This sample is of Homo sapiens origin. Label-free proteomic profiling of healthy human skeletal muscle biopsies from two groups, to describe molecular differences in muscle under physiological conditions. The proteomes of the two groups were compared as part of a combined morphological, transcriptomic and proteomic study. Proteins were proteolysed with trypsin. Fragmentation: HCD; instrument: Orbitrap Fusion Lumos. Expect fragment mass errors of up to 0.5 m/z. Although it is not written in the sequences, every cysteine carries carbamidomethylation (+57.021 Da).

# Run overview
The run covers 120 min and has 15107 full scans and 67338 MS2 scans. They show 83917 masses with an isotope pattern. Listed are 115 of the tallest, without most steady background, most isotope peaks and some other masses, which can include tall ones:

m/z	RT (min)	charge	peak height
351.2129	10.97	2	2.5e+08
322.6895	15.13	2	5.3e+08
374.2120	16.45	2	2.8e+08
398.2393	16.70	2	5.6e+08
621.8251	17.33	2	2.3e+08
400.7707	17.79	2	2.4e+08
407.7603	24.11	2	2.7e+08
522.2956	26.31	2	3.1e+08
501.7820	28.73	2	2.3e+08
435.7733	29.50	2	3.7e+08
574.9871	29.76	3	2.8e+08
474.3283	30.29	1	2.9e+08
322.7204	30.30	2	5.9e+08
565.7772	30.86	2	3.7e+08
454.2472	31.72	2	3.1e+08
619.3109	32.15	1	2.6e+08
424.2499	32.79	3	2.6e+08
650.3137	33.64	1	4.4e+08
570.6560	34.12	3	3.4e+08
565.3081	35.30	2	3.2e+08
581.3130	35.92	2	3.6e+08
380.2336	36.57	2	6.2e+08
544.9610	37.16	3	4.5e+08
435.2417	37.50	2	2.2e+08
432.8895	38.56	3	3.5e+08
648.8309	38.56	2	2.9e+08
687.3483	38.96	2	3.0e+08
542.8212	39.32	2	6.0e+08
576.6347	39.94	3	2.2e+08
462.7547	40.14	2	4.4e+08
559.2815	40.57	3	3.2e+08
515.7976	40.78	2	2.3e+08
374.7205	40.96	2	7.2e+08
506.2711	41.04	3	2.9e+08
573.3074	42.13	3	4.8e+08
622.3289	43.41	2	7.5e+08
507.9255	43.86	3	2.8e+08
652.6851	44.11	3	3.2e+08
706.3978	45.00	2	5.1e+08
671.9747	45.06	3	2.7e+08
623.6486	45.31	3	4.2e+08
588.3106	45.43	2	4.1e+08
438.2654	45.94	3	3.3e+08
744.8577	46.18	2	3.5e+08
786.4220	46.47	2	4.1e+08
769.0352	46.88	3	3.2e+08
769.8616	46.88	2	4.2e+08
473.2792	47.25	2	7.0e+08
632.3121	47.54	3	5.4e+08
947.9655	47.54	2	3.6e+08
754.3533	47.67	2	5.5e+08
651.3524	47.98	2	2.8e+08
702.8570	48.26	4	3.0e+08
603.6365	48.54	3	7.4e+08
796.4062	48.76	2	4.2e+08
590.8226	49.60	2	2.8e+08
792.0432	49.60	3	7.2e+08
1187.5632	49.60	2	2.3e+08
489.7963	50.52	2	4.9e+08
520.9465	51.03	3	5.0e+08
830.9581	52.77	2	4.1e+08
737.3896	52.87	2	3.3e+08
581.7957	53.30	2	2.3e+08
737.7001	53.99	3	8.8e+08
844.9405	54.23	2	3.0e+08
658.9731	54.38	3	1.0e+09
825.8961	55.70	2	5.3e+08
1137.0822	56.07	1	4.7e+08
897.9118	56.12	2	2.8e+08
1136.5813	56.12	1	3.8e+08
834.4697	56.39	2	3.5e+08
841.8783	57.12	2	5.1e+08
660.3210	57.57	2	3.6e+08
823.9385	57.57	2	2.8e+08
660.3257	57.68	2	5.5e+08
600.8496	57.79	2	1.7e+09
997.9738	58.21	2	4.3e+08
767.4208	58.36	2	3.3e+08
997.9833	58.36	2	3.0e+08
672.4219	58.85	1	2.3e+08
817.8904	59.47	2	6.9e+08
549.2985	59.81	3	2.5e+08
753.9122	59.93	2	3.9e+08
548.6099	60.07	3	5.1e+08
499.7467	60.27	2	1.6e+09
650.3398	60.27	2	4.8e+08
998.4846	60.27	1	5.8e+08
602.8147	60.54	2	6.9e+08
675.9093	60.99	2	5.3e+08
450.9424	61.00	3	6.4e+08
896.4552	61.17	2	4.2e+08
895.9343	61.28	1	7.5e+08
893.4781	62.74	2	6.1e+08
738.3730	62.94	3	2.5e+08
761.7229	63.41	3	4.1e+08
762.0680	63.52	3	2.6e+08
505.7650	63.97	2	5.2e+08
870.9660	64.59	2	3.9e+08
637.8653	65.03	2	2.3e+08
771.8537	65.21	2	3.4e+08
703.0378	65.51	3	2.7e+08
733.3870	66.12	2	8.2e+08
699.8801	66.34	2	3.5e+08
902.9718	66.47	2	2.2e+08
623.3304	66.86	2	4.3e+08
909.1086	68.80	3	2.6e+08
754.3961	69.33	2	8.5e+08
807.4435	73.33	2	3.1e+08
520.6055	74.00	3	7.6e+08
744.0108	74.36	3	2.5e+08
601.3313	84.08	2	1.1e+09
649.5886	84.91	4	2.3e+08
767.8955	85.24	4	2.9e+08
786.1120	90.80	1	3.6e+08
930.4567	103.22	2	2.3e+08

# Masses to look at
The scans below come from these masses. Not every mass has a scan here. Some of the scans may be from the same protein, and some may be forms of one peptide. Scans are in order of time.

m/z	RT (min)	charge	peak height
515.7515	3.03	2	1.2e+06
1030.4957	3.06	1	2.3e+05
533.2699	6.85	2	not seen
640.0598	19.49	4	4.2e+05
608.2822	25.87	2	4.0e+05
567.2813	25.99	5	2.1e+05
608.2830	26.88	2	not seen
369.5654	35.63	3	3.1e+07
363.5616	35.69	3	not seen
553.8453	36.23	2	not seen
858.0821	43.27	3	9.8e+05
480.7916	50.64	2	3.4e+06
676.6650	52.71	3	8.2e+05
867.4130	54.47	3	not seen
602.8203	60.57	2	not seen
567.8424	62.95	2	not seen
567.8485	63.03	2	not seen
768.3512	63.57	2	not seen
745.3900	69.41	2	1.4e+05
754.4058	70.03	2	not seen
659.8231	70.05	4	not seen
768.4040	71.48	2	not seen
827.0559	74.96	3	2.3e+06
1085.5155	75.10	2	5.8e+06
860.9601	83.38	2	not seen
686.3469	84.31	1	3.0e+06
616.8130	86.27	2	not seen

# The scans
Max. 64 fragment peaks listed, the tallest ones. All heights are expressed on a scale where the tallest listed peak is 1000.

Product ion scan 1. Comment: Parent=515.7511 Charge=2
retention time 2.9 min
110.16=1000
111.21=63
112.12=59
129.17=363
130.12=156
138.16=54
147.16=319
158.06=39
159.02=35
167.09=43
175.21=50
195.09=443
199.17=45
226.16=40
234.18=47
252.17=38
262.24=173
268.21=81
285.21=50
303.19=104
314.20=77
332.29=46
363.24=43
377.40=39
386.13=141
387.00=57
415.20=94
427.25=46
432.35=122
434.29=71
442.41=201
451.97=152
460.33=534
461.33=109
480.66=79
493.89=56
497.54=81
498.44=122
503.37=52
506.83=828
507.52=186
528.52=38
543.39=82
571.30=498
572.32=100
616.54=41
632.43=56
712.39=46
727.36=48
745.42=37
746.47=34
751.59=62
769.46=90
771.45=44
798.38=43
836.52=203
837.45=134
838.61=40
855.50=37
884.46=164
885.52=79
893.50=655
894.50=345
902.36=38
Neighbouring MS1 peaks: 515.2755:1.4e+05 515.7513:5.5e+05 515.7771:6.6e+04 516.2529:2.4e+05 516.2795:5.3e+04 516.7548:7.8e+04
ID: HGGYK[+27.9949]PTDK - good, 90%
Protein: Creatine kinase M-type (CKM, P06732)
What each peak is: y1+ at 147.16 | y2+ at 262.24 | y3+ at 363.24 | y4+ at 460.33 | y7+ at 836.52 | y8+ at 893.50 | b2+ at 195.09 | b3+ at 252.17 | b4+ at 415.20 | b5+ at 571.30 | b7+ at 769.46 | b8+ at 884.46 | y1-H2O+ at 129.17 | b3-H2O+ at 234.18 | a2+ at 167.09 | parent-H2O++ at 506.83 | y4+ isotope at 461.33 | b5+ isotope at 572.32 | y7+ isotope at 837.45 | b8+ isotope at 885.52 | y8+ isotope at 894.50

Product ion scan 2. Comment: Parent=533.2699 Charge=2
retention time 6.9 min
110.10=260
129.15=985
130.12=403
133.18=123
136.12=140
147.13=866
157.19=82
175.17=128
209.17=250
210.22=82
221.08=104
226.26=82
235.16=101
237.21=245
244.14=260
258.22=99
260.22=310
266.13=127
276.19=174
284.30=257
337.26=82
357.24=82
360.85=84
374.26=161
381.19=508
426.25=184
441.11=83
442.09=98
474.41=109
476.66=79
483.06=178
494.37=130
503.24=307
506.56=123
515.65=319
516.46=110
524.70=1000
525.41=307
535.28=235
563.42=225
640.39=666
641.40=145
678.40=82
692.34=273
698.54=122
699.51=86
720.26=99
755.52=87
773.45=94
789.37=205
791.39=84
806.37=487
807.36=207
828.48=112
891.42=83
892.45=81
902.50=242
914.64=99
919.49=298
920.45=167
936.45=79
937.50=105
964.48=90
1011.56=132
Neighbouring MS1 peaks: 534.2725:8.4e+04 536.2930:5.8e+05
ID: TD[-18.0106]LNHENLK - fair, 75%; alternatively T[-18.0106]DLNHENLK - speculative, 10%
Protein: Creatine kinase M-type (CKM, P06732)
What each peak is for the first candidate: y1+ at 147.13 | y2+ at 260.22 | y3+ at 374.26 | y4+ at 503.24 | y5+ at 640.39 | y8+ at 964.48 | b4+ at 426.25 | b5+ at 563.42 | b6+ at 692.34 | b7+ at 806.37 | b8+ at 919.49 | y1-H2O+ at 129.15 | y3-NH3+ at 357.24 | b7-NH3+ at 789.37 | b8-NH3+ at 902.50 | a5+ at 535.28 | a8+ at 891.42 | parent-H2O++ at 524.70 | immonium H at 110.10 | y5+ isotope at 641.40 | b7+ isotope at 807.36 | b8+ isotope at 920.45

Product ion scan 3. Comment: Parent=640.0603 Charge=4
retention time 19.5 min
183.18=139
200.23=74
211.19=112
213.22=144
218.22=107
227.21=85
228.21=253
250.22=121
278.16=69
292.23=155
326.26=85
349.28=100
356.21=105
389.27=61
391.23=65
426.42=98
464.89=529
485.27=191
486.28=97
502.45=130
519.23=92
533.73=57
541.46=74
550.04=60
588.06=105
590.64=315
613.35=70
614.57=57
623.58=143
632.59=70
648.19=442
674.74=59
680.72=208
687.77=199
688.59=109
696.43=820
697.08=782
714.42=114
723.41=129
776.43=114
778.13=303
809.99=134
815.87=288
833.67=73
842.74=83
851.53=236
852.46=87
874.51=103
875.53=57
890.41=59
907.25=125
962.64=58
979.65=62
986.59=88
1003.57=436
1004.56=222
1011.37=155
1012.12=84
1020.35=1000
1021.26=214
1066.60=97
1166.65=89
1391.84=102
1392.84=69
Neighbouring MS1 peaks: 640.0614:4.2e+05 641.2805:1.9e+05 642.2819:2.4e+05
ID: LNYKPEEEYPDLSKHNNHMAK - firm, 99%
Protein: Creatine kinase M-type (CKM, P06732)
What each peak is: y2+ at 218.22 | y3+ at 349.28 | y6+ at 714.42 | y7+ at 851.53 | y9+ at 1066.60 | y9++ at 533.73 | y10++ at 590.64 | y12+ at 1391.84 | y12+++ at 464.89 | y13++ at 778.13 | y14++ at 842.74 | y15++ at 907.25 | y17++ at 1020.35 | y18+++ at 723.41 | b2+ at 228.21 | b3+ at 391.23 | b7+ at 874.51 | b8+ at 1003.57 | b9+ at 1166.65 | b10++ at 632.59 | b2-NH3+ at 211.19 | b8-NH3+ at 986.59 | b10-H2O++ at 623.58 | y7++ or y11-H2O+++ at 426.42 | b8++ or b4-NH3+ at 502.45 | b4+ or y13+++ at 519.23 | y11++ or y16+++ at 648.19 | y17+++ or b11-H2O++ at 680.72 | y12++ or y6-H2O+ at 696.43 | y7+ isotope at 852.46 | b7+ isotope at 875.53 | b8+ isotope at 1004.56 | y12+ isotope at 1392.84

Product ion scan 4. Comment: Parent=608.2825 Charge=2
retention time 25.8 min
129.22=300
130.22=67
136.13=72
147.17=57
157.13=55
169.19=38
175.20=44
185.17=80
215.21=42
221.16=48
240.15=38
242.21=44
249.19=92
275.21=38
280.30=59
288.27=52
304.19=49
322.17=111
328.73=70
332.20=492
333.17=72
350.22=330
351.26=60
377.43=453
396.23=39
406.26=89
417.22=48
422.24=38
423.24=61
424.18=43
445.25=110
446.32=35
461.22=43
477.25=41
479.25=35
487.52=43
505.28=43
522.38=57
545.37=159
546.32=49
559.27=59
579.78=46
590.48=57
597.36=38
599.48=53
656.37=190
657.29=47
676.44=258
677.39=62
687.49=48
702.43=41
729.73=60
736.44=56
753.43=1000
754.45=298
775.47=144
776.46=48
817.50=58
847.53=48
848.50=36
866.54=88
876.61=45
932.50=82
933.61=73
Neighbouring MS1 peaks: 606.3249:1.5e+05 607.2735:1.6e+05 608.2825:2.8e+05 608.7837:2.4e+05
ID: [+27.9949]-GYTLPPHCSR - tentative, 60%; alternatively GYT[+27.9949]LPPHCSR - speculative, 15%
Protein: Creatine kinase M-type (CKM, P06732), if the peptide is right
What each peak is for the first candidate: y1+ at 175.20 | y3+ at 422.24 | y4+ at 559.27 | y5+ at 656.37 | y5++ at 328.73 | y6+ at 753.43 | y6++ at 377.43 | y7+ at 866.54 | b2+ at 249.19 | b3+ at 350.22 | y6-NH3+ at 736.44 | b3-H2O+ at 332.20 | b4-H2O+ at 445.25 | a2+ at 221.16 | a3+ at 322.17 | immonium Y at 136.13 | b3+ isotope at 351.26 | b4-H2O+ isotope at 446.32 | y6+ isotope at 754.45

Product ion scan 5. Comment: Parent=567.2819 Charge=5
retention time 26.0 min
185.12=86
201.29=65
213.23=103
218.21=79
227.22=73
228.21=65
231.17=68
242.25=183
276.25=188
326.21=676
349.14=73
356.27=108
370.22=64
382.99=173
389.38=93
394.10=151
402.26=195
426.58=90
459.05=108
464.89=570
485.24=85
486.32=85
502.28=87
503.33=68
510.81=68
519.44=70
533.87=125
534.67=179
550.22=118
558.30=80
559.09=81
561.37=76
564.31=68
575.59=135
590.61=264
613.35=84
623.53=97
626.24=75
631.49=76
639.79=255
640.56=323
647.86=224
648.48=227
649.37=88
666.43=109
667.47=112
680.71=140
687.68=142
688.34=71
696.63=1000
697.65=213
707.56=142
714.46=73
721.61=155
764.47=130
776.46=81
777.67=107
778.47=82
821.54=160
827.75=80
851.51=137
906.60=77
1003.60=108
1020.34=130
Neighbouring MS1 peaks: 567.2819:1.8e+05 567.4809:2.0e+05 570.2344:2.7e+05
Compared with scan 3, this peptide measures about 275.16 Da heavier. Shared peaks include that scan's y2+, y3+, y6+, y7+, y9++, y10++ and y12+++. Shifted by that mass: that scan's b3+ to 666.43 (b5+ here).
ID: FKLNYKPEEEYPDLSKHNNHMAK - firm, 99%
Protein: Creatine kinase M-type (CKM, P06732)
What each peak is: y2+ at 218.21 | y3+ at 349.14 | y4+ at 486.32 | y6+ at 714.46 | y7+ at 851.51 | y9++ at 533.87 | y10++ at 590.61 | y11++ at 647.86 | y12++ at 696.63 | y12+++ at 464.89 | y17+++ at 680.71 | b2+ at 276.25 | b3+ at 389.38 | b5+ at 666.43 | b8++ at 510.81 | b9++ at 575.59 | b11++ at 721.61 | b13++ at 827.75 | y2-NH3+ at 201.29 | b6-H2O+ at 776.46 | b8-NH3+ at 1003.60

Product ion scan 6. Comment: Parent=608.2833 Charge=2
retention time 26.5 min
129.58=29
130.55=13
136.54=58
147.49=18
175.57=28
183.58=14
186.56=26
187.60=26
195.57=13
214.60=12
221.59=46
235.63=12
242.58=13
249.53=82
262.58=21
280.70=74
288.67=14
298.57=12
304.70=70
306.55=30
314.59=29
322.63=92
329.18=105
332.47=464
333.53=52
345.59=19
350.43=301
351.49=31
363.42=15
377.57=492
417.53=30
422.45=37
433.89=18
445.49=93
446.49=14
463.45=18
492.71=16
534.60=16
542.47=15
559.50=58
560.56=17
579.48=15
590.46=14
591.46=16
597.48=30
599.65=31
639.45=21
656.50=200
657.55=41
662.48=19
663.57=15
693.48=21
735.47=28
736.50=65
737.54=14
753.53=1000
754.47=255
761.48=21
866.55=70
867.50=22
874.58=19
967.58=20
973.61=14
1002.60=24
ID: [+27.9949]-GYTLPPHCSR - fair, 80%
Protein: Creatine kinase M-type (CKM, P06732), if the peptide is right
What each peak is: y3+ at 422.45 | y4+ at 559.50 | y5+ at 656.50 | y6+ at 753.53 | y6++ at 377.57 | y7+ at 866.55 | b3+ at 350.43 | b6+ at 657.55 | y6-H2O+ at 735.47 | y6-NH3+ at 736.50 | b3-H2O+ at 332.47 | b4-H2O+ at 445.49 | parent-H2O++ at 599.65 | b3+ isotope at 351.49 | b4-H2O+ isotope at 446.49 | y6-NH3+ isotope at 737.54 | y6+ isotope at 754.47 | y7+ isotope at 867.50

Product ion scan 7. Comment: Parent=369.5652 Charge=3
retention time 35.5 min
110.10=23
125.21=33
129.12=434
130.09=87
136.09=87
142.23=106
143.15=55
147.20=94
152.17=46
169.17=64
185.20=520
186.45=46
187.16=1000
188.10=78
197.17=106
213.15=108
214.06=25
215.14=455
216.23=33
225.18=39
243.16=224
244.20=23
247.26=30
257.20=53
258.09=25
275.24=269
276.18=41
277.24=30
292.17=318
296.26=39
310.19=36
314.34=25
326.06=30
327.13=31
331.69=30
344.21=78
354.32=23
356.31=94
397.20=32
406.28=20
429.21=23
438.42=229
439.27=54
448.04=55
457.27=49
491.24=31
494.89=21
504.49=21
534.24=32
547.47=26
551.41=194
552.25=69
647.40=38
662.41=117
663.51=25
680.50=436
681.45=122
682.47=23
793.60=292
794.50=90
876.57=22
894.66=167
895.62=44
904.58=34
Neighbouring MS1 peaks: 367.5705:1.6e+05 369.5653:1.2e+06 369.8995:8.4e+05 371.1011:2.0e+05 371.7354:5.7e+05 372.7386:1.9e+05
ID: VLTLELYKK - firm, 99%
Protein: Creatine kinase M-type (CKM, P06732)
What each peak is: y1+ at 147.20 | y2+ at 275.24 | y3+ at 438.42 | y4+ at 551.41 | y5+ at 680.50 | y6+ at 793.60 | y7+ at 894.66 | y7++ at 448.04 | y8++ at 504.49 | b2+ at 213.15 | b3+ at 314.34 | y1-H2O+ at 129.12 | y7-H2O+ at 876.57 | b3-H2O+ at 296.26 | a2+ at 185.20 | immonium Y at 136.09 | y3+ isotope at 439.27 | y4+ isotope at 552.25 | y5+ isotope at 681.45 | y6+ isotope at 794.50 | y7+ isotope at 895.62

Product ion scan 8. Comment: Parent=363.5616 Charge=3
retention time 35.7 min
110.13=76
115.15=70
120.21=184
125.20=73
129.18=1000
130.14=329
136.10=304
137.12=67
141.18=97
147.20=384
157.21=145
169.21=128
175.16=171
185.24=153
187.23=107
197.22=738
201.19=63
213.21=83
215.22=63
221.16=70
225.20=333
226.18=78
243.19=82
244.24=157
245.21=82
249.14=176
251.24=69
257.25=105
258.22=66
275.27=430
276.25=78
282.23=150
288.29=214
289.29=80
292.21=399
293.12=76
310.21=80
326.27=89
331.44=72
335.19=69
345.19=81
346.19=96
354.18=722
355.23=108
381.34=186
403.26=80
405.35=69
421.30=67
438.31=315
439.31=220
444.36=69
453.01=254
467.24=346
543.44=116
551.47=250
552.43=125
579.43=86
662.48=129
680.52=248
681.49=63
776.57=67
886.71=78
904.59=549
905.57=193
Against scan 7, the neutral mass is about 18.01 Da lighter. The peaks in common include that scan's b2+, y1+, y2+, y3+, y4+ and y5+.
ID: VLT[-18.0106]LELYKK - fair, 65%; alternatively VLTLE[-18.0106]LYKK - speculative, 25%
Protein: Creatine kinase M-type (CKM, P06732)
What each peak is for the first candidate: y1+ at 147.20 | y2+ at 275.27 | y3+ at 438.31 | y4+ at 551.47 | y5+ at 680.52 | b2+ at 213.21 | b6++ at 326.27 | y1-H2O+ at 129.18 | y2-H2O+ at 257.25 | y3-NH3+ at 421.30 | y5-H2O+ at 662.48 | y6-NH3+ at 776.57 | a2+ at 185.24 | immonium Y at 136.10 | y5+ isotope at 681.49

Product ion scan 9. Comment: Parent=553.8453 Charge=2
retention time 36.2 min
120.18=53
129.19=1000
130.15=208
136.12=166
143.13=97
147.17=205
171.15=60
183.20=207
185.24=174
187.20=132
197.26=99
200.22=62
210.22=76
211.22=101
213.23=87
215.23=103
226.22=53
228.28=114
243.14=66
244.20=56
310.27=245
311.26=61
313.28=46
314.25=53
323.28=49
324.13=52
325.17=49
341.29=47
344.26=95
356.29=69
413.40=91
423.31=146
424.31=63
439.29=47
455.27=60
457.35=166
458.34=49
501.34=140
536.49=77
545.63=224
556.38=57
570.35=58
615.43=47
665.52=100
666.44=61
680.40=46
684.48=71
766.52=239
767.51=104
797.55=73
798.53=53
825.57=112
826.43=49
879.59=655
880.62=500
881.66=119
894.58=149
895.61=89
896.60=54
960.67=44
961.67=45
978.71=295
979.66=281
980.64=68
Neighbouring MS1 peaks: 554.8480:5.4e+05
ID: KVLTLELYK - firm, 99%
Protein: Creatine kinase M-type (CKM, P06732)
What each peak is: y1+ at 147.17 | y2+ at 310.27 | y3+ at 423.31 | y5+ at 665.52 | y6+ at 766.52 | y7+ at 879.59 | y8+ at 978.71 | b2+ at 228.28 | b3+ at 341.29 | b6+ at 684.48 | b7+ at 797.55 | y1-H2O+ at 129.19 | y8-NH3+ at 961.67 | b2-H2O+ at 210.22 | b2-NH3+ at 211.22 | b3-H2O+ at 323.28 | a2+ at 200.22 | a3+ at 313.28 | immonium Y at 136.12 | y6+ isotope at 767.51

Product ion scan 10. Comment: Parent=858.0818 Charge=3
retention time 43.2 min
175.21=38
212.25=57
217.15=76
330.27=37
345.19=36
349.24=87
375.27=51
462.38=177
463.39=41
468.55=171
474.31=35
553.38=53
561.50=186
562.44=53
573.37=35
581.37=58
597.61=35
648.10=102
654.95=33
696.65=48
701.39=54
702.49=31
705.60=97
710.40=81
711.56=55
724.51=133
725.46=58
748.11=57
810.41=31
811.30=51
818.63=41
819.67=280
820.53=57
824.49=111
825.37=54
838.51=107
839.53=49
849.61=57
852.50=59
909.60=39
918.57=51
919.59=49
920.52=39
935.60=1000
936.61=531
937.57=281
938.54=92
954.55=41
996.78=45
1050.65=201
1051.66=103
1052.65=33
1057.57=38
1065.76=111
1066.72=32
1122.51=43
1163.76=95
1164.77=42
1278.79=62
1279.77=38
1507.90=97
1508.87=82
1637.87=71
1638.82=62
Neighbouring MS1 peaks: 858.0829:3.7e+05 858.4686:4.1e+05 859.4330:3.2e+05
ID: TDLNHENLKGGDDLDPNYVLSSR - firm, 99%
Protein: Creatine kinase M-type (CKM, P06732)
What each peak is: y1+ at 175.21 | y3+ at 349.24 | y4+ at 462.38 | y5+ at 561.50 | y6+ at 724.51 | y7+ at 838.51 | y8+ at 935.60 | y8++ at 468.55 | y9+ at 1050.65 | y10+ at 1163.76 | y11+ at 1278.79 | y14+ at 1507.90 | y15++ at 818.63 | y18++ at 996.78 | b2+ at 217.15 | b3+ at 330.27 | b5+ at 581.37 | b6+ at 710.40 | b7+ at 824.49 | b12++ at 648.10 | b13++ at 705.60 | b15+ at 1637.87 | b15++ at 819.67 | y8-NH3+ at 918.57 | a8+ at 909.60 | y4+ isotope at 463.39 | y5+ isotope at 562.44 | y6+ isotope at 725.46 | b7+ isotope at 825.37 | y7+ isotope at 839.53 | y8+ isotope at 936.61 | y9+ isotope at 1051.66 | y10+ isotope at 1164.77 | y11+ isotope at 1279.77 | y14+ isotope at 1508.87 | b15+ isotope at 1638.82

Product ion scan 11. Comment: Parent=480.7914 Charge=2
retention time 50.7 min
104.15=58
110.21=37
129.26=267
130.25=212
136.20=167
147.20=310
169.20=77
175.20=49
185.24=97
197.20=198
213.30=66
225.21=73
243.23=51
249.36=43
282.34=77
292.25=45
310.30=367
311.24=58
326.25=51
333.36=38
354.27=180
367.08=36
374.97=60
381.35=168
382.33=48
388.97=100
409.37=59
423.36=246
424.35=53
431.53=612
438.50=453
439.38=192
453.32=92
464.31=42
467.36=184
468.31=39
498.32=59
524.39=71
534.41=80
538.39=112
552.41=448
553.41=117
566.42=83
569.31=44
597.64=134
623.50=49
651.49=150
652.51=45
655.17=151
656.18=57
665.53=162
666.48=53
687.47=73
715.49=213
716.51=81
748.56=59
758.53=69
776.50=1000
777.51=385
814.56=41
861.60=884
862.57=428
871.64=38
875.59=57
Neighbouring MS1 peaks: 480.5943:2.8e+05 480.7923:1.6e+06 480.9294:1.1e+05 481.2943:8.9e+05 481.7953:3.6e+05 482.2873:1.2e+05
Relative to scan 7, this peptide measures about 146.11 Da lighter. Recurring here: that scan's b2+ and y1+. Shifted by that mass, divided by the ion's charge: that scan's y7+ to 748.56 (y6+ here), y7++ to 374.97 (y6++ here), y8++ to 431.53 (y7++ here).
ID: VLT[-18.0106]LELYK - good, 90%
Protein: Creatine kinase M-type (CKM, P06732)
What each peak is: y1+ at 147.20 | y2+ at 310.30 | y3+ at 423.36 | y4+ at 552.41 | y5+ at 665.53 | y5++ at 333.36 | y6+ at 748.56 | y6++ at 374.97 | y7+ at 861.60 | y7++ at 431.53 | b2+ at 213.30 | b4+ at 409.37 | b5+ at 538.39 | b6+ at 651.49 | b7+ at 814.56 | y1-H2O+ at 129.26 | y2-H2O+ at 292.25 | y4-H2O+ at 534.41 | a2+ at 185.24 | a4+ at 381.35 | a6+ at 623.50 | immonium Y at 136.20 | y3+ isotope at 424.35 | y4+ isotope at 553.41 | b6+ isotope at 652.51 | y5+ isotope at 666.48 | y7+ isotope at 862.57

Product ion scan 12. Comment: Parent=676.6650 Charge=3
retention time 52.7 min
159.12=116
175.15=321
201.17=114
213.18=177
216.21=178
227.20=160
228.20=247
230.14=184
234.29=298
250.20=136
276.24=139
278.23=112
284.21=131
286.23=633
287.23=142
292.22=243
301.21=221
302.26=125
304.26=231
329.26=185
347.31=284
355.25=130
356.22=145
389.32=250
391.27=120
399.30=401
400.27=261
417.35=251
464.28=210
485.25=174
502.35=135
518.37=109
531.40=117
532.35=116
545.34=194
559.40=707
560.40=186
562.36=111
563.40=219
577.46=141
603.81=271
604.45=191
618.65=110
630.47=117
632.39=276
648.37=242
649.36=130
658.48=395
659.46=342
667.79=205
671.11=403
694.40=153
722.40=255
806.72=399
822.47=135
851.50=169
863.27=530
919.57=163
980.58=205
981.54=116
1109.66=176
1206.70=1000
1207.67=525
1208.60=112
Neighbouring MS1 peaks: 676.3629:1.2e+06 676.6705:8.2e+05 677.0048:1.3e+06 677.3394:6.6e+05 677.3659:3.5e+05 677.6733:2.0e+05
ID: [+27.9949]-FKLNYKPEEEYPDLSK - fair, 80%
Protein: Creatine kinase M-type (CKM, P06732), if the peptide is right
What each peak is: y2+ at 234.29 | y3+ at 347.31 | y5+ at 559.40 | y6+ at 722.40 | y7+ at 851.50 | y8+ at 980.58 | y9+ at 1109.66 | y10+ at 1206.70 | y10++ at 603.81 | y11++ at 667.79 | y13++ at 806.72 | y14++ at 863.27 | y15+++ at 618.65 | b2+ at 304.26 | b3+ at 417.35 | b4+ at 531.40 | b5+ at 694.40 | b6+ at 822.47 | b7+ at 919.57 | y2-H2O+ at 216.21 | y3-H2O+ at 329.26 | b2-H2O+ at 286.23 | b3-H2O+ at 399.30 | a2+ at 276.24 | a3+ at 389.32 | parent-H2O+++ at 671.11 | y5+ isotope at 560.40 | y8+ isotope at 981.54 | y10+ isotope at 1207.67

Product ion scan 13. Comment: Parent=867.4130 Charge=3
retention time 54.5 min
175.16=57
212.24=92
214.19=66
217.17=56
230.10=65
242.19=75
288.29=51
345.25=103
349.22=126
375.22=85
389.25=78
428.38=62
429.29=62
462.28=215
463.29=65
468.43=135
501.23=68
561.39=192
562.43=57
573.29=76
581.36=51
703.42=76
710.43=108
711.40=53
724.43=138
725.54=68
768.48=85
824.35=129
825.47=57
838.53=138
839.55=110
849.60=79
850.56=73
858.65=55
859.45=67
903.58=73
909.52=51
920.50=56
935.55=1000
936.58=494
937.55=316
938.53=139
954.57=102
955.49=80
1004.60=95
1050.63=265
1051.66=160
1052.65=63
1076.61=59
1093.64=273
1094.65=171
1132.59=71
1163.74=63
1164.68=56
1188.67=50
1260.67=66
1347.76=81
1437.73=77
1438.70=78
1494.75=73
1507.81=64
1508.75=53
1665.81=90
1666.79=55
Against scan 10, this peptide measures about 27.99 Da heavier. The peaks in common include scan 10's y5+, y6+, y7+, y8+, y8++, y9+, y10+ and y14+. Moved by the same mass: that scan's b15+ to 1665.81.
ID: TDLNHENLK[+27.9949]GGDDLDPNYVLSSR - good, 90%
Protein: Creatine kinase M-type (CKM, P06732)
What each peak is: y1+ at 175.16 | y3+ at 349.22 | y4+ at 462.28 | y5+ at 561.39 | y6+ at 724.43 | y7+ at 838.53 | y8+ at 935.55 | y8++ at 468.43 | y9+ at 1050.63 | y10+ at 1163.74 | y14+ at 1507.81 | b2+ at 217.17 | b5+ at 581.36 | b7+ at 824.35 | b9+ at 1093.64 | b13+ at 1437.73 | b15+ at 1665.81 | y11-H2O+ at 1260.67 | b8-NH3+ at 920.50 | b9-NH3+ at 1076.61 | b10-H2O+ at 1132.59 | a8+ at 909.52 | b6+ or b13-H2O++ at 710.43 | y4+ isotope at 463.29 | y5+ isotope at 562.43 | y6+ isotope at 725.54 | b7+ isotope at 825.47 | y8+ isotope at 936.58 | y9+ isotope at 1051.66 | b9+ isotope at 1094.65 | y10+ isotope at 1164.68 | b13+ isotope at 1438.70 | y14+ isotope at 1508.75 | b15+ isotope at 1666.79

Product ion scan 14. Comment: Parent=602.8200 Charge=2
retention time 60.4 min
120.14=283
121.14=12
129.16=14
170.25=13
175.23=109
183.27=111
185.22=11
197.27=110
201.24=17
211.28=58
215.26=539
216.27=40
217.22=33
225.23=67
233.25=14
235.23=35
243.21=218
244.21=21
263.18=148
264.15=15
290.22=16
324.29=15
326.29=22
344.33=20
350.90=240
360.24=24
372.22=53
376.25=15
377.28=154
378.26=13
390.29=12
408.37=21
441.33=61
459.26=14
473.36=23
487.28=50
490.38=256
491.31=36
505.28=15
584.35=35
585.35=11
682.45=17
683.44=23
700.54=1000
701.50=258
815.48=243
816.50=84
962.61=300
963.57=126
ID: ELFDPIISDR - good, 90%
Protein: Creatine kinase M-type (CKM, P06732)
What each peak is: y1+ at 175.23 | y2+ at 290.22 | y3+ at 377.28 | y4+ at 490.38 | y6+ at 700.54 | y6++ at 350.90 | y7+ at 815.48 | y7++ at 408.37 | y8+ at 962.61 | b2+ at 243.21 | b3+ at 390.29 | b4+ at 505.28 | y3-NH3+ at 360.24 | y4-NH3+ at 473.36 | y6-NH3+ at 683.44 | b2-H2O+ at 225.23 | b3-H2O+ at 372.22 | b4-H2O+ at 487.28 | b5-H2O+ at 584.35 | a2+ at 215.26 | immonium F at 120.14 | y3+ isotope at 378.26 | y4+ isotope at 491.31 | y6+ isotope at 701.50 | y7+ isotope at 816.50 | y8+ isotope at 963.57

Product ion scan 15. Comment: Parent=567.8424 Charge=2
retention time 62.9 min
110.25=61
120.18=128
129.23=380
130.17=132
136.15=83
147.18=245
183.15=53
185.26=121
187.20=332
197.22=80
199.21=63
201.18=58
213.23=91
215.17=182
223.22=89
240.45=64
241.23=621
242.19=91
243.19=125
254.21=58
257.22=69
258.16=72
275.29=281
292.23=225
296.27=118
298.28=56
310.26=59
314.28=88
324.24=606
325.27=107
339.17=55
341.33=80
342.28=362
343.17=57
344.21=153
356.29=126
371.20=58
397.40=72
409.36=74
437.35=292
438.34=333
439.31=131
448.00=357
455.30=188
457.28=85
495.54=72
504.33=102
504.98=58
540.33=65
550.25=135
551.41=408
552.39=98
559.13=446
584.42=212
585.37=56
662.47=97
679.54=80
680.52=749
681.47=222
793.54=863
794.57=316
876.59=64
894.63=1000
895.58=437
Relative to scan 7, the neutral mass is about 28.00 Da heavier. The peaks in common include scan 7's y2+, y3+, y4+, y5+, y6+, y7+, y7++ and y8++. Moved by the same mass: scan 7's b2+ to 241.23, b3+ to 342.28.
ID: [+27.9949]-VLTLELYKK - good, 90%
Protein: Creatine kinase M-type (CKM, P06732)
What each peak is: y1+ at 147.18 | y2+ at 275.29 | y3+ at 438.34 | y4+ at 551.41 | y5+ at 680.52 | y6+ at 793.54 | y6++ at 397.40 | y7+ at 894.63 | y7++ at 448.00 | y8++ at 504.33 | b2+ at 241.23 | b3+ at 342.28 | b4+ at 455.30 | b5+ at 584.42 | y1-H2O+ at 129.23 | y2-H2O+ at 257.22 | y2-NH3+ at 258.16 | y5-H2O+ at 662.47 | y7-H2O+ at 876.59 | b2-H2O+ at 223.22 | b3-H2O+ at 324.24 | b4-H2O+ at 437.35 | b6-H2O+ at 679.54 | a2+ at 213.23 | a3+ at 314.28 | parent-H2O++ at 559.13 | immonium Y at 136.15 | y3+ isotope at 439.31 | y4+ isotope at 552.39 | b5+ isotope at 585.37 | y5+ isotope at 681.47 | y6+ isotope at 794.57 | y7+ isotope at 895.58

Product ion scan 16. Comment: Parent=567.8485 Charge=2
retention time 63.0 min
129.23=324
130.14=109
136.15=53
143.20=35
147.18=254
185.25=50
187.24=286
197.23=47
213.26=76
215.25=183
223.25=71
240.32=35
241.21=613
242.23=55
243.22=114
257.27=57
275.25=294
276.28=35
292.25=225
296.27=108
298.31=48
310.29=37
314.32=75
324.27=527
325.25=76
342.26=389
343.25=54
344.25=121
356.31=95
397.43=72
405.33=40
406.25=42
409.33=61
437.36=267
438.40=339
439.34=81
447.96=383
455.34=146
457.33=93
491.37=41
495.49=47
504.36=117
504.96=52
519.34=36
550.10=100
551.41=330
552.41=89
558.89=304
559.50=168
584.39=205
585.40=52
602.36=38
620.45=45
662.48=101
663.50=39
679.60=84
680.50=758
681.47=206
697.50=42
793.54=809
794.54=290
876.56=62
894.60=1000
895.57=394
The same precursor as scan 15 and at about the same time. The peaks in common include scan 15's y3+, y4+, y5+, y6+, y6++, y7+, y7++ and y8++.
ID: [+27.9949]-VLTLELYKK - good, 90%
Protein: Creatine kinase M-type (CKM, P06732)
What each peak is: y1+ at 147.18 | y2+ at 275.25 | y3+ at 438.40 | y4+ at 551.41 | y5+ at 680.50 | y6+ at 793.54 | y6++ at 397.43 | y7+ at 894.60 | y7++ at 447.96 | y8++ at 504.36 | b2+ at 241.21 | b3+ at 342.26 | b4+ at 455.34 | b5+ at 584.39 | b6+ at 697.50 | y1-H2O+ at 129.23 | y2-H2O+ at 257.27 | y5-H2O+ at 662.48 | y7-H2O+ at 876.56 | b2-H2O+ at 223.25 | b3-H2O+ at 324.27 | b4-H2O+ at 437.36 | a2+ at 213.26 | a3+ at 314.32 | parent-H2O++ at 558.89 | immonium Y at 136.15 | y3+ isotope at 439.34 | y4+ isotope at 552.41 | b5+ isotope at 585.40 | y5+ isotope at 681.47 | y6+ isotope at 794.54 | y7+ isotope at 895.57

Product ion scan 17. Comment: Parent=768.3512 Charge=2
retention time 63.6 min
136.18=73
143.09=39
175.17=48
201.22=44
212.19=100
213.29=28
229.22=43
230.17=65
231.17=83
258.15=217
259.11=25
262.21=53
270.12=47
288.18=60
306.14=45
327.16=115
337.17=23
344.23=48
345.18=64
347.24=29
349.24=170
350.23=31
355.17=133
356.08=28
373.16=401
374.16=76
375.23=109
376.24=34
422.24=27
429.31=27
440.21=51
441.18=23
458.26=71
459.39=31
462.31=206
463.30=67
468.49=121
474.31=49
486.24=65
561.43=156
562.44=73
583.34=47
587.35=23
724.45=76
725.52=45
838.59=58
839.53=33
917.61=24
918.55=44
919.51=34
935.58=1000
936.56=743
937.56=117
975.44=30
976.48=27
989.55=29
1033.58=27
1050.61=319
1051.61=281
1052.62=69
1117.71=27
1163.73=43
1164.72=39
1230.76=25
Compared with scan 13, the neutral mass is about 1064.53 Da lighter. Shared peaks include scan 13's y4+, y5+, y6+, y7+, y8+, y8++, y9+ and y10+. Shifted by that mass: that scan's b13+ to 373.16 (b4+ here).
ID: [+27.9949]-GGDDLDPNYVLSSR - good, 85%
Protein: Creatine kinase M-type (CKM, P06732) (or a close relative)
What each peak is: y1+ at 175.17 | y2+ at 262.21 | y3+ at 349.24 | y4+ at 462.31 | y5+ at 561.43 | y6+ at 724.45 | y7+ at 838.59 | y8+ at 935.58 | y8++ at 468.49 | y9+ at 1050.61 | y10+ at 1163.73 | b2+ at 143.09 | b3+ at 258.15 | b4+ at 373.16 | b5+ at 486.24 | b9+ at 975.44 | y8-H2O+ at 917.61 | y8-NH3+ at 918.55 | y9-NH3+ at 1033.58 | b4-H2O+ at 355.17 | b6-H2O+ at 583.34 | a3+ at 230.17 | a4+ at 345.18 | a5+ at 458.26 | immonium Y at 136.18 | y3+ isotope at 350.23 | b4+ isotope at 374.16 | y4+ isotope at 463.30 | y5+ isotope at 562.44 | y6+ isotope at 725.52 | y7+ isotope at 839.53 | y8+ isotope at 936.56 | y10+ isotope at 1164.72

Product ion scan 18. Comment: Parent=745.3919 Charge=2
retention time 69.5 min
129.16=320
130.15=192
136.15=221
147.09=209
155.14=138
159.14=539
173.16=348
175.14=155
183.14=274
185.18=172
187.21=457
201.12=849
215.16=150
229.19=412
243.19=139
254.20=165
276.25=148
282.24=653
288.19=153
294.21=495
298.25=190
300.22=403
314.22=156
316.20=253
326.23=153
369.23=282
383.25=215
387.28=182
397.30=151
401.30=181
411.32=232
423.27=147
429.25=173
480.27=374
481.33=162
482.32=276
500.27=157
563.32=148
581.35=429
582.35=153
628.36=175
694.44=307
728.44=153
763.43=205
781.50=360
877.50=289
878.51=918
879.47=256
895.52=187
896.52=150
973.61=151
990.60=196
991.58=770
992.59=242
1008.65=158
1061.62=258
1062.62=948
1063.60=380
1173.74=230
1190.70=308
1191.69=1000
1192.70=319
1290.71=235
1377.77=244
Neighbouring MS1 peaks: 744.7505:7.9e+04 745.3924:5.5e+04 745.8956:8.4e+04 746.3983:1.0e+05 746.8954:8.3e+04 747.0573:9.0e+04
ID: unassigned

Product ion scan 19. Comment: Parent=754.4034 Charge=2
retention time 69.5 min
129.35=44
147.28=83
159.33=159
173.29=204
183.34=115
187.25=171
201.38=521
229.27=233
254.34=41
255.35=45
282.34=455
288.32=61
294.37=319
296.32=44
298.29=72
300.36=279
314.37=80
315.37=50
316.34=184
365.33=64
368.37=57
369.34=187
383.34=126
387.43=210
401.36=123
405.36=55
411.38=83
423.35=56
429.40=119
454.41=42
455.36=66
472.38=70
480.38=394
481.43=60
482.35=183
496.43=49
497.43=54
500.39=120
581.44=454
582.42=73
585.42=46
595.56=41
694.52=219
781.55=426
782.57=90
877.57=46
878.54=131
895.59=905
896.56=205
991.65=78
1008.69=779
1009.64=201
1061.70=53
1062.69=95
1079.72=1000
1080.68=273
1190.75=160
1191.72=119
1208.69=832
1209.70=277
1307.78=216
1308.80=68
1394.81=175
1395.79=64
ID: LSVEALNSLTGEFK - firm, 99%
Protein: Creatine kinase M-type (CKM, P06732)
What each peak is: y1+ at 147.28 | y2+ at 294.37 | y3+ at 423.35 | y4+ at 480.38 | y5+ at 581.44 | y6+ at 694.52 | y7+ at 781.55 | y8+ at 895.59 | y9+ at 1008.69 | y10+ at 1079.72 | y11+ at 1208.69 | y12+ at 1307.78 | y13+ at 1394.81 | b2+ at 201.38 | b3+ at 300.36 | b4+ at 429.40 | b5+ at 500.39 | y1-H2O+ at 129.35 | y3-H2O+ at 405.36 | y8-H2O+ at 877.57 | y8-NH3+ at 878.54 | y9-NH3+ at 991.65 | y10-H2O+ at 1061.70 | y10-NH3+ at 1062.69 | y11-H2O+ at 1190.75 | b2-H2O+ at 183.34 | b3-H2O+ at 282.34 | b4-H2O+ at 411.38 | b5-H2O+ at 482.35 | b6-H2O+ at 595.56 | a2+ at 173.29 | a4+ at 401.36 | a5+ at 472.38 | a6+ at 585.42 | y4+ isotope at 481.43 | y5+ isotope at 582.42 | y7+ isotope at 782.57 | y8+ isotope at 896.56 | y9+ isotope at 1009.64 | y10+ isotope at 1080.68 | y11+ isotope at 1209.70 | y12+ isotope at 1308.80 | y13+ isotope at 1395.79

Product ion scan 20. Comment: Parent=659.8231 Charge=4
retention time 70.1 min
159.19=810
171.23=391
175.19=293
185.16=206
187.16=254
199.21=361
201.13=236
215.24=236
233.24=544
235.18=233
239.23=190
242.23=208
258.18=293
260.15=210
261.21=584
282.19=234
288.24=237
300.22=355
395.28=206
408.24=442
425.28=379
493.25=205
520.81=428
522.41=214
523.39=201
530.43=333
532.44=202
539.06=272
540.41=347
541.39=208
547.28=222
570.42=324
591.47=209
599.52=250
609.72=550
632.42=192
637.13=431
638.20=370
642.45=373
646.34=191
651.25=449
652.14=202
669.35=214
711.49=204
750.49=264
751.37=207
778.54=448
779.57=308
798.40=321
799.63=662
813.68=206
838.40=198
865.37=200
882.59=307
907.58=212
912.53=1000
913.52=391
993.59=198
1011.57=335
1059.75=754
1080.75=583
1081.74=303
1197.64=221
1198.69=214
ID: [+27.9949]-GIWHNDNKSFLVWVNEEDHLR - good, 85%
Protein: Creatine kinase M-type (CKM, P06732)
What each peak is: y1+ at 175.19 | y2+ at 288.24 | y3+ at 425.28 | y4+ at 540.41 | y5+ at 669.35 | y6+ at 798.40 | y7+ at 912.53 | y8+ at 1011.57 | y9+ at 1197.64 | y9++ at 599.52 | y14+++ at 591.47 | b2+ at 199.21 | b7+ at 865.37 | b8+ at 993.59 | b12-H2O++ at 711.49 | a2+ at 171.23 | b4+ or y4-H2O+ at 522.41 | immonium W at 159.19 | y7+ isotope at 913.52

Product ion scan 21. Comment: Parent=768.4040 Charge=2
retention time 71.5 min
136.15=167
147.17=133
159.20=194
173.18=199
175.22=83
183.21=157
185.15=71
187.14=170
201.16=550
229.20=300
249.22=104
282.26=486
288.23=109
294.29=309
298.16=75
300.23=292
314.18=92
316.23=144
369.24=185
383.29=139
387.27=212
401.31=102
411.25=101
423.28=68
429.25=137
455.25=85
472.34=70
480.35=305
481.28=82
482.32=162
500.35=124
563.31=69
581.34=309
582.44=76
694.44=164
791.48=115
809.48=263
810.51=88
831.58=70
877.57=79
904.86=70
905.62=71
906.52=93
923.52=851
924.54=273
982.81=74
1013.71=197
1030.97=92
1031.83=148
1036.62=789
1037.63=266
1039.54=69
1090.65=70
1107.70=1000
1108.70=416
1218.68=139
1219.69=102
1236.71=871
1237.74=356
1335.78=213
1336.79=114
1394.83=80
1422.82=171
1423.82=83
Compared with scan 19, this peptide measures about 28.00 Da heavier. Recurring here: that scan's b4+, b5+, y1+, y2+, y3+, y4+, y5+ and y6+. Moved by the same mass: that scan's y7+ to 809.48, y8+ to 923.52, y9+ to 1036.62, y10+ to 1107.70, y11+ to 1236.71.
ID: LSVEALNS[+27.9949]LTGEFK - good, 90%
Protein: Creatine kinase M-type (CKM, P06732)
What each peak is: y1+ at 147.17 | y2+ at 294.29 | y3+ at 423.28 | y4+ at 480.35 | y5+ at 581.34 | y6+ at 694.44 | y7+ at 809.48 | y8+ at 923.52 | y9+ at 1036.62 | y10+ at 1107.70 | y11+ at 1236.71 | y12+ at 1335.78 | y13+ at 1422.82 | b2+ at 201.16 | b3+ at 300.23 | b4+ at 429.25 | b5+ at 500.35 | y5-H2O+ at 563.31 | y7-H2O+ at 791.48 | y8-H2O+ at 905.62 | y8-NH3+ at 906.52 | y10-NH3+ at 1090.65 | y11-H2O+ at 1218.68 | b2-H2O+ at 183.21 | b3-H2O+ at 282.26 | b4-H2O+ at 411.25 | b5-H2O+ at 482.32 | b10-NH3+ at 1039.54 | a2+ at 173.18 | a4+ at 401.31 | a5+ at 472.34 | y4+ isotope at 481.28 | y5+ isotope at 582.44 | y7+ isotope at 810.51 | y8+ isotope at 924.54 | y9+ isotope at 1037.63 | y10+ isotope at 1108.70 | y11+ isotope at 1237.74 | y12+ isotope at 1336.79 | y13+ isotope at 1423.82

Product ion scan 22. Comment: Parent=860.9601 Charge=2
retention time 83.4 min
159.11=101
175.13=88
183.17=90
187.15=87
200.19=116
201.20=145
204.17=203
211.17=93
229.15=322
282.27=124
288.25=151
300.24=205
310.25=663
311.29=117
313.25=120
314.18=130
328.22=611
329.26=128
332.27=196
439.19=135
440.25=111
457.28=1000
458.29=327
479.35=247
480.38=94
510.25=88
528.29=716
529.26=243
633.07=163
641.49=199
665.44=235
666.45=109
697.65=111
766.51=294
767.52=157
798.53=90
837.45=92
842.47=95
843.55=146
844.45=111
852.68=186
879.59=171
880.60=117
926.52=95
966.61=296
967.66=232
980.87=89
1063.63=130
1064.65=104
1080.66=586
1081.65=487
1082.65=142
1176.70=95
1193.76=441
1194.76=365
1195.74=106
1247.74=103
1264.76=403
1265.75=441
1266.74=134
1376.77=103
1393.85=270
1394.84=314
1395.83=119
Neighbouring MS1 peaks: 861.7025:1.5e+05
Relative to scan 21, the neutral mass is about 185.11 Da heavier. Shifted by that mass: scan 21's y1+ to 332.27 (y3+ here), y2+ to 479.35 (y4+ here), y4+ to 665.44 (y6+ here), y5+ to 766.51 (y7+ here), y6+ to 879.59 (y8+ here).
ID: [+27.9949]-LSVEALNSLTGEFKGK - good, 85%
Protein: Creatine kinase M-type (CKM, P06732)
What each peak is: y2+ at 204.17 | y3+ at 332.27 | y4+ at 479.35 | y6+ at 665.44 | y7+ at 766.51 | y8+ at 879.59 | y9+ at 966.61 | y10+ at 1080.66 | y11+ at 1193.76 | y12+ at 1264.76 | y12++ at 633.07 | y13+ at 1393.85 | y13++ at 697.65 | b2+ at 229.15 | b3+ at 328.22 | b4+ at 457.28 | b5+ at 528.29 | b6+ at 641.49 | b8+ at 842.47 | y2-NH3+ at 187.15 | y10-NH3+ at 1063.63 | y11-NH3+ at 1176.70 | y12-NH3+ at 1247.74 | y13-NH3+ at 1376.77 | b2-H2O+ at 211.17 | b3-H2O+ at 310.25 | b4-H2O+ at 439.19 | b5-H2O+ at 510.25 | a2+ at 201.20 | a3+ at 300.24 | b4+ isotope at 458.29 | y4+ isotope at 480.38 | b5+ isotope at 529.26 | y6+ isotope at 666.45 | y7+ isotope at 767.52 | y8+ isotope at 880.60 | y9+ isotope at 967.66 | y10-NH3+ isotope at 1064.65 | y10+ isotope at 1081.65 | y11+ isotope at 1194.76

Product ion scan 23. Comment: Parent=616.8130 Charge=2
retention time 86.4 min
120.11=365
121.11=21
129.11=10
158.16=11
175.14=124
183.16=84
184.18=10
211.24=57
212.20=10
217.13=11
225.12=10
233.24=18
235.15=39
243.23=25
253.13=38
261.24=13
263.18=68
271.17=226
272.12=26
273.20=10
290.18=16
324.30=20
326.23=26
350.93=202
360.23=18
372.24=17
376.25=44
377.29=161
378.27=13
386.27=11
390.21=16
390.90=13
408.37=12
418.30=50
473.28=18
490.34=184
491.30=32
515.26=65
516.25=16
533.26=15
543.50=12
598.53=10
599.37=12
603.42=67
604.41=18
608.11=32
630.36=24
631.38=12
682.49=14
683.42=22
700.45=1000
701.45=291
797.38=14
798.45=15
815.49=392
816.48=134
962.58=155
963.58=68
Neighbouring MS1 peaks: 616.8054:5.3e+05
Compared with scan 14, the neutral mass is about 27.99 Da heavier. Shared peaks include that scan's y1+, y3+, y4+, y6+, y6++, y7+ and y8+. Moved by the same mass: that scan's b2+ to 271.17, b3+ to 418.30.
ID: [+27.9949]-ELFDPIISDR - good, 85%
Protein: Creatine kinase M-type (CKM, P06732)
What each peak is: y1+ at 175.14 | y3+ at 377.29 | y4+ at 490.34 | y5+ at 603.42 | y6+ at 700.45 | y6++ at 350.93 | y7+ at 815.49 | y8+ at 962.58 | b2+ at 271.17 | b3+ at 418.30 | b5+ at 630.36 | y6-NH3+ at 683.42 | b2-H2O+ at 253.13 | b4-H2O+ at 515.26 | a2+ at 243.23 | parent-H2O++ at 608.11 | immonium F at 120.11 | y3+ isotope at 378.27 | y4+ isotope at 491.30 | b4-H2O+ isotope at 516.25 | y5+ isotope at 604.41 | b5+ isotope at 631.38 | y6+ isotope at 701.45 | y7+ isotope at 816.48 | y8+ isotope at 963.58

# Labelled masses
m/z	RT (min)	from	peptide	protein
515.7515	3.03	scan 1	HGGYK[+27.9949]PTDK	CKM
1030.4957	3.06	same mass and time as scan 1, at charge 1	HGGYK[+27.9949]PTDK	CKM
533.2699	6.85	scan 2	TD[-18.0106]LNHENLK (site uncertain)	CKM
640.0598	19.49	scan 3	LNYKPEEEYPDLSKHNNHMAK	CKM
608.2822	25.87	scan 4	[+27.9949]-GYTLPPHCSR (uncertain)	CKM, if the peptide is right
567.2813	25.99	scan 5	FKLNYKPEEEYPDLSKHNNHMAK	CKM
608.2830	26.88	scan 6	[+27.9949]-GYTLPPHCSR (uncertain)	CKM, if the peptide is right
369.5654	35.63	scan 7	VLTLELYKK	CKM
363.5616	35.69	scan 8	VLT[-18.0106]LELYKK (site uncertain)	CKM
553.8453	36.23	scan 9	KVLTLELYK	CKM
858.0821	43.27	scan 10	TDLNHENLKGGDDLDPNYVLSSR	CKM
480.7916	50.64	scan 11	VLT[-18.0106]LELYK	CKM
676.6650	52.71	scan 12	[+27.9949]-FKLNYKPEEEYPDLSK (uncertain)	CKM, if the peptide is right
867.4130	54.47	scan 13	TDLNHENLK[+27.9949]GGDDLDPNYVLSSR	CKM
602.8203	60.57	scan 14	ELFDPIISDR	CKM
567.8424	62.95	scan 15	[+27.9949]-VLTLELYKK	CKM
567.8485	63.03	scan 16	[+27.9949]-VLTLELYKK	CKM
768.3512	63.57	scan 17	[+27.9949]-GGDDLDPNYVLSSR	CKM (or a close relative)
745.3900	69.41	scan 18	no label	-
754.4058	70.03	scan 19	LSVEALNSLTGEFK	CKM
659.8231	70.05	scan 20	[+27.9949]-GIWHNDNKSFLVWVNEEDHLR	CKM
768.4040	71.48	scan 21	LSVEALNS[+27.9949]LTGEFK	CKM
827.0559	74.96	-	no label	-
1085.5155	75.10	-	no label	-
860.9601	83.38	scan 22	[+27.9949]-LSVEALNSLTGEFKGK	CKM
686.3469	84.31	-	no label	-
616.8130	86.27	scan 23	[+27.9949]-ELFDPIISDR	CKM

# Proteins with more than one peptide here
- Scans 1, 2, 3, 5, 7, 8, 9, 10, 11, 13, 14, 15, 16, 17, 19, 20, 21, 22 and 23: 13 peptides of Creatine kinase M-type (CKM, P06732). These scans cover residues 10-41, 87-105, 108-130, 157-172 and 216-236 of its 381 residues. 1 of the peptides could also come from a close relative. Scans 4, 6 and 12 may belong here too.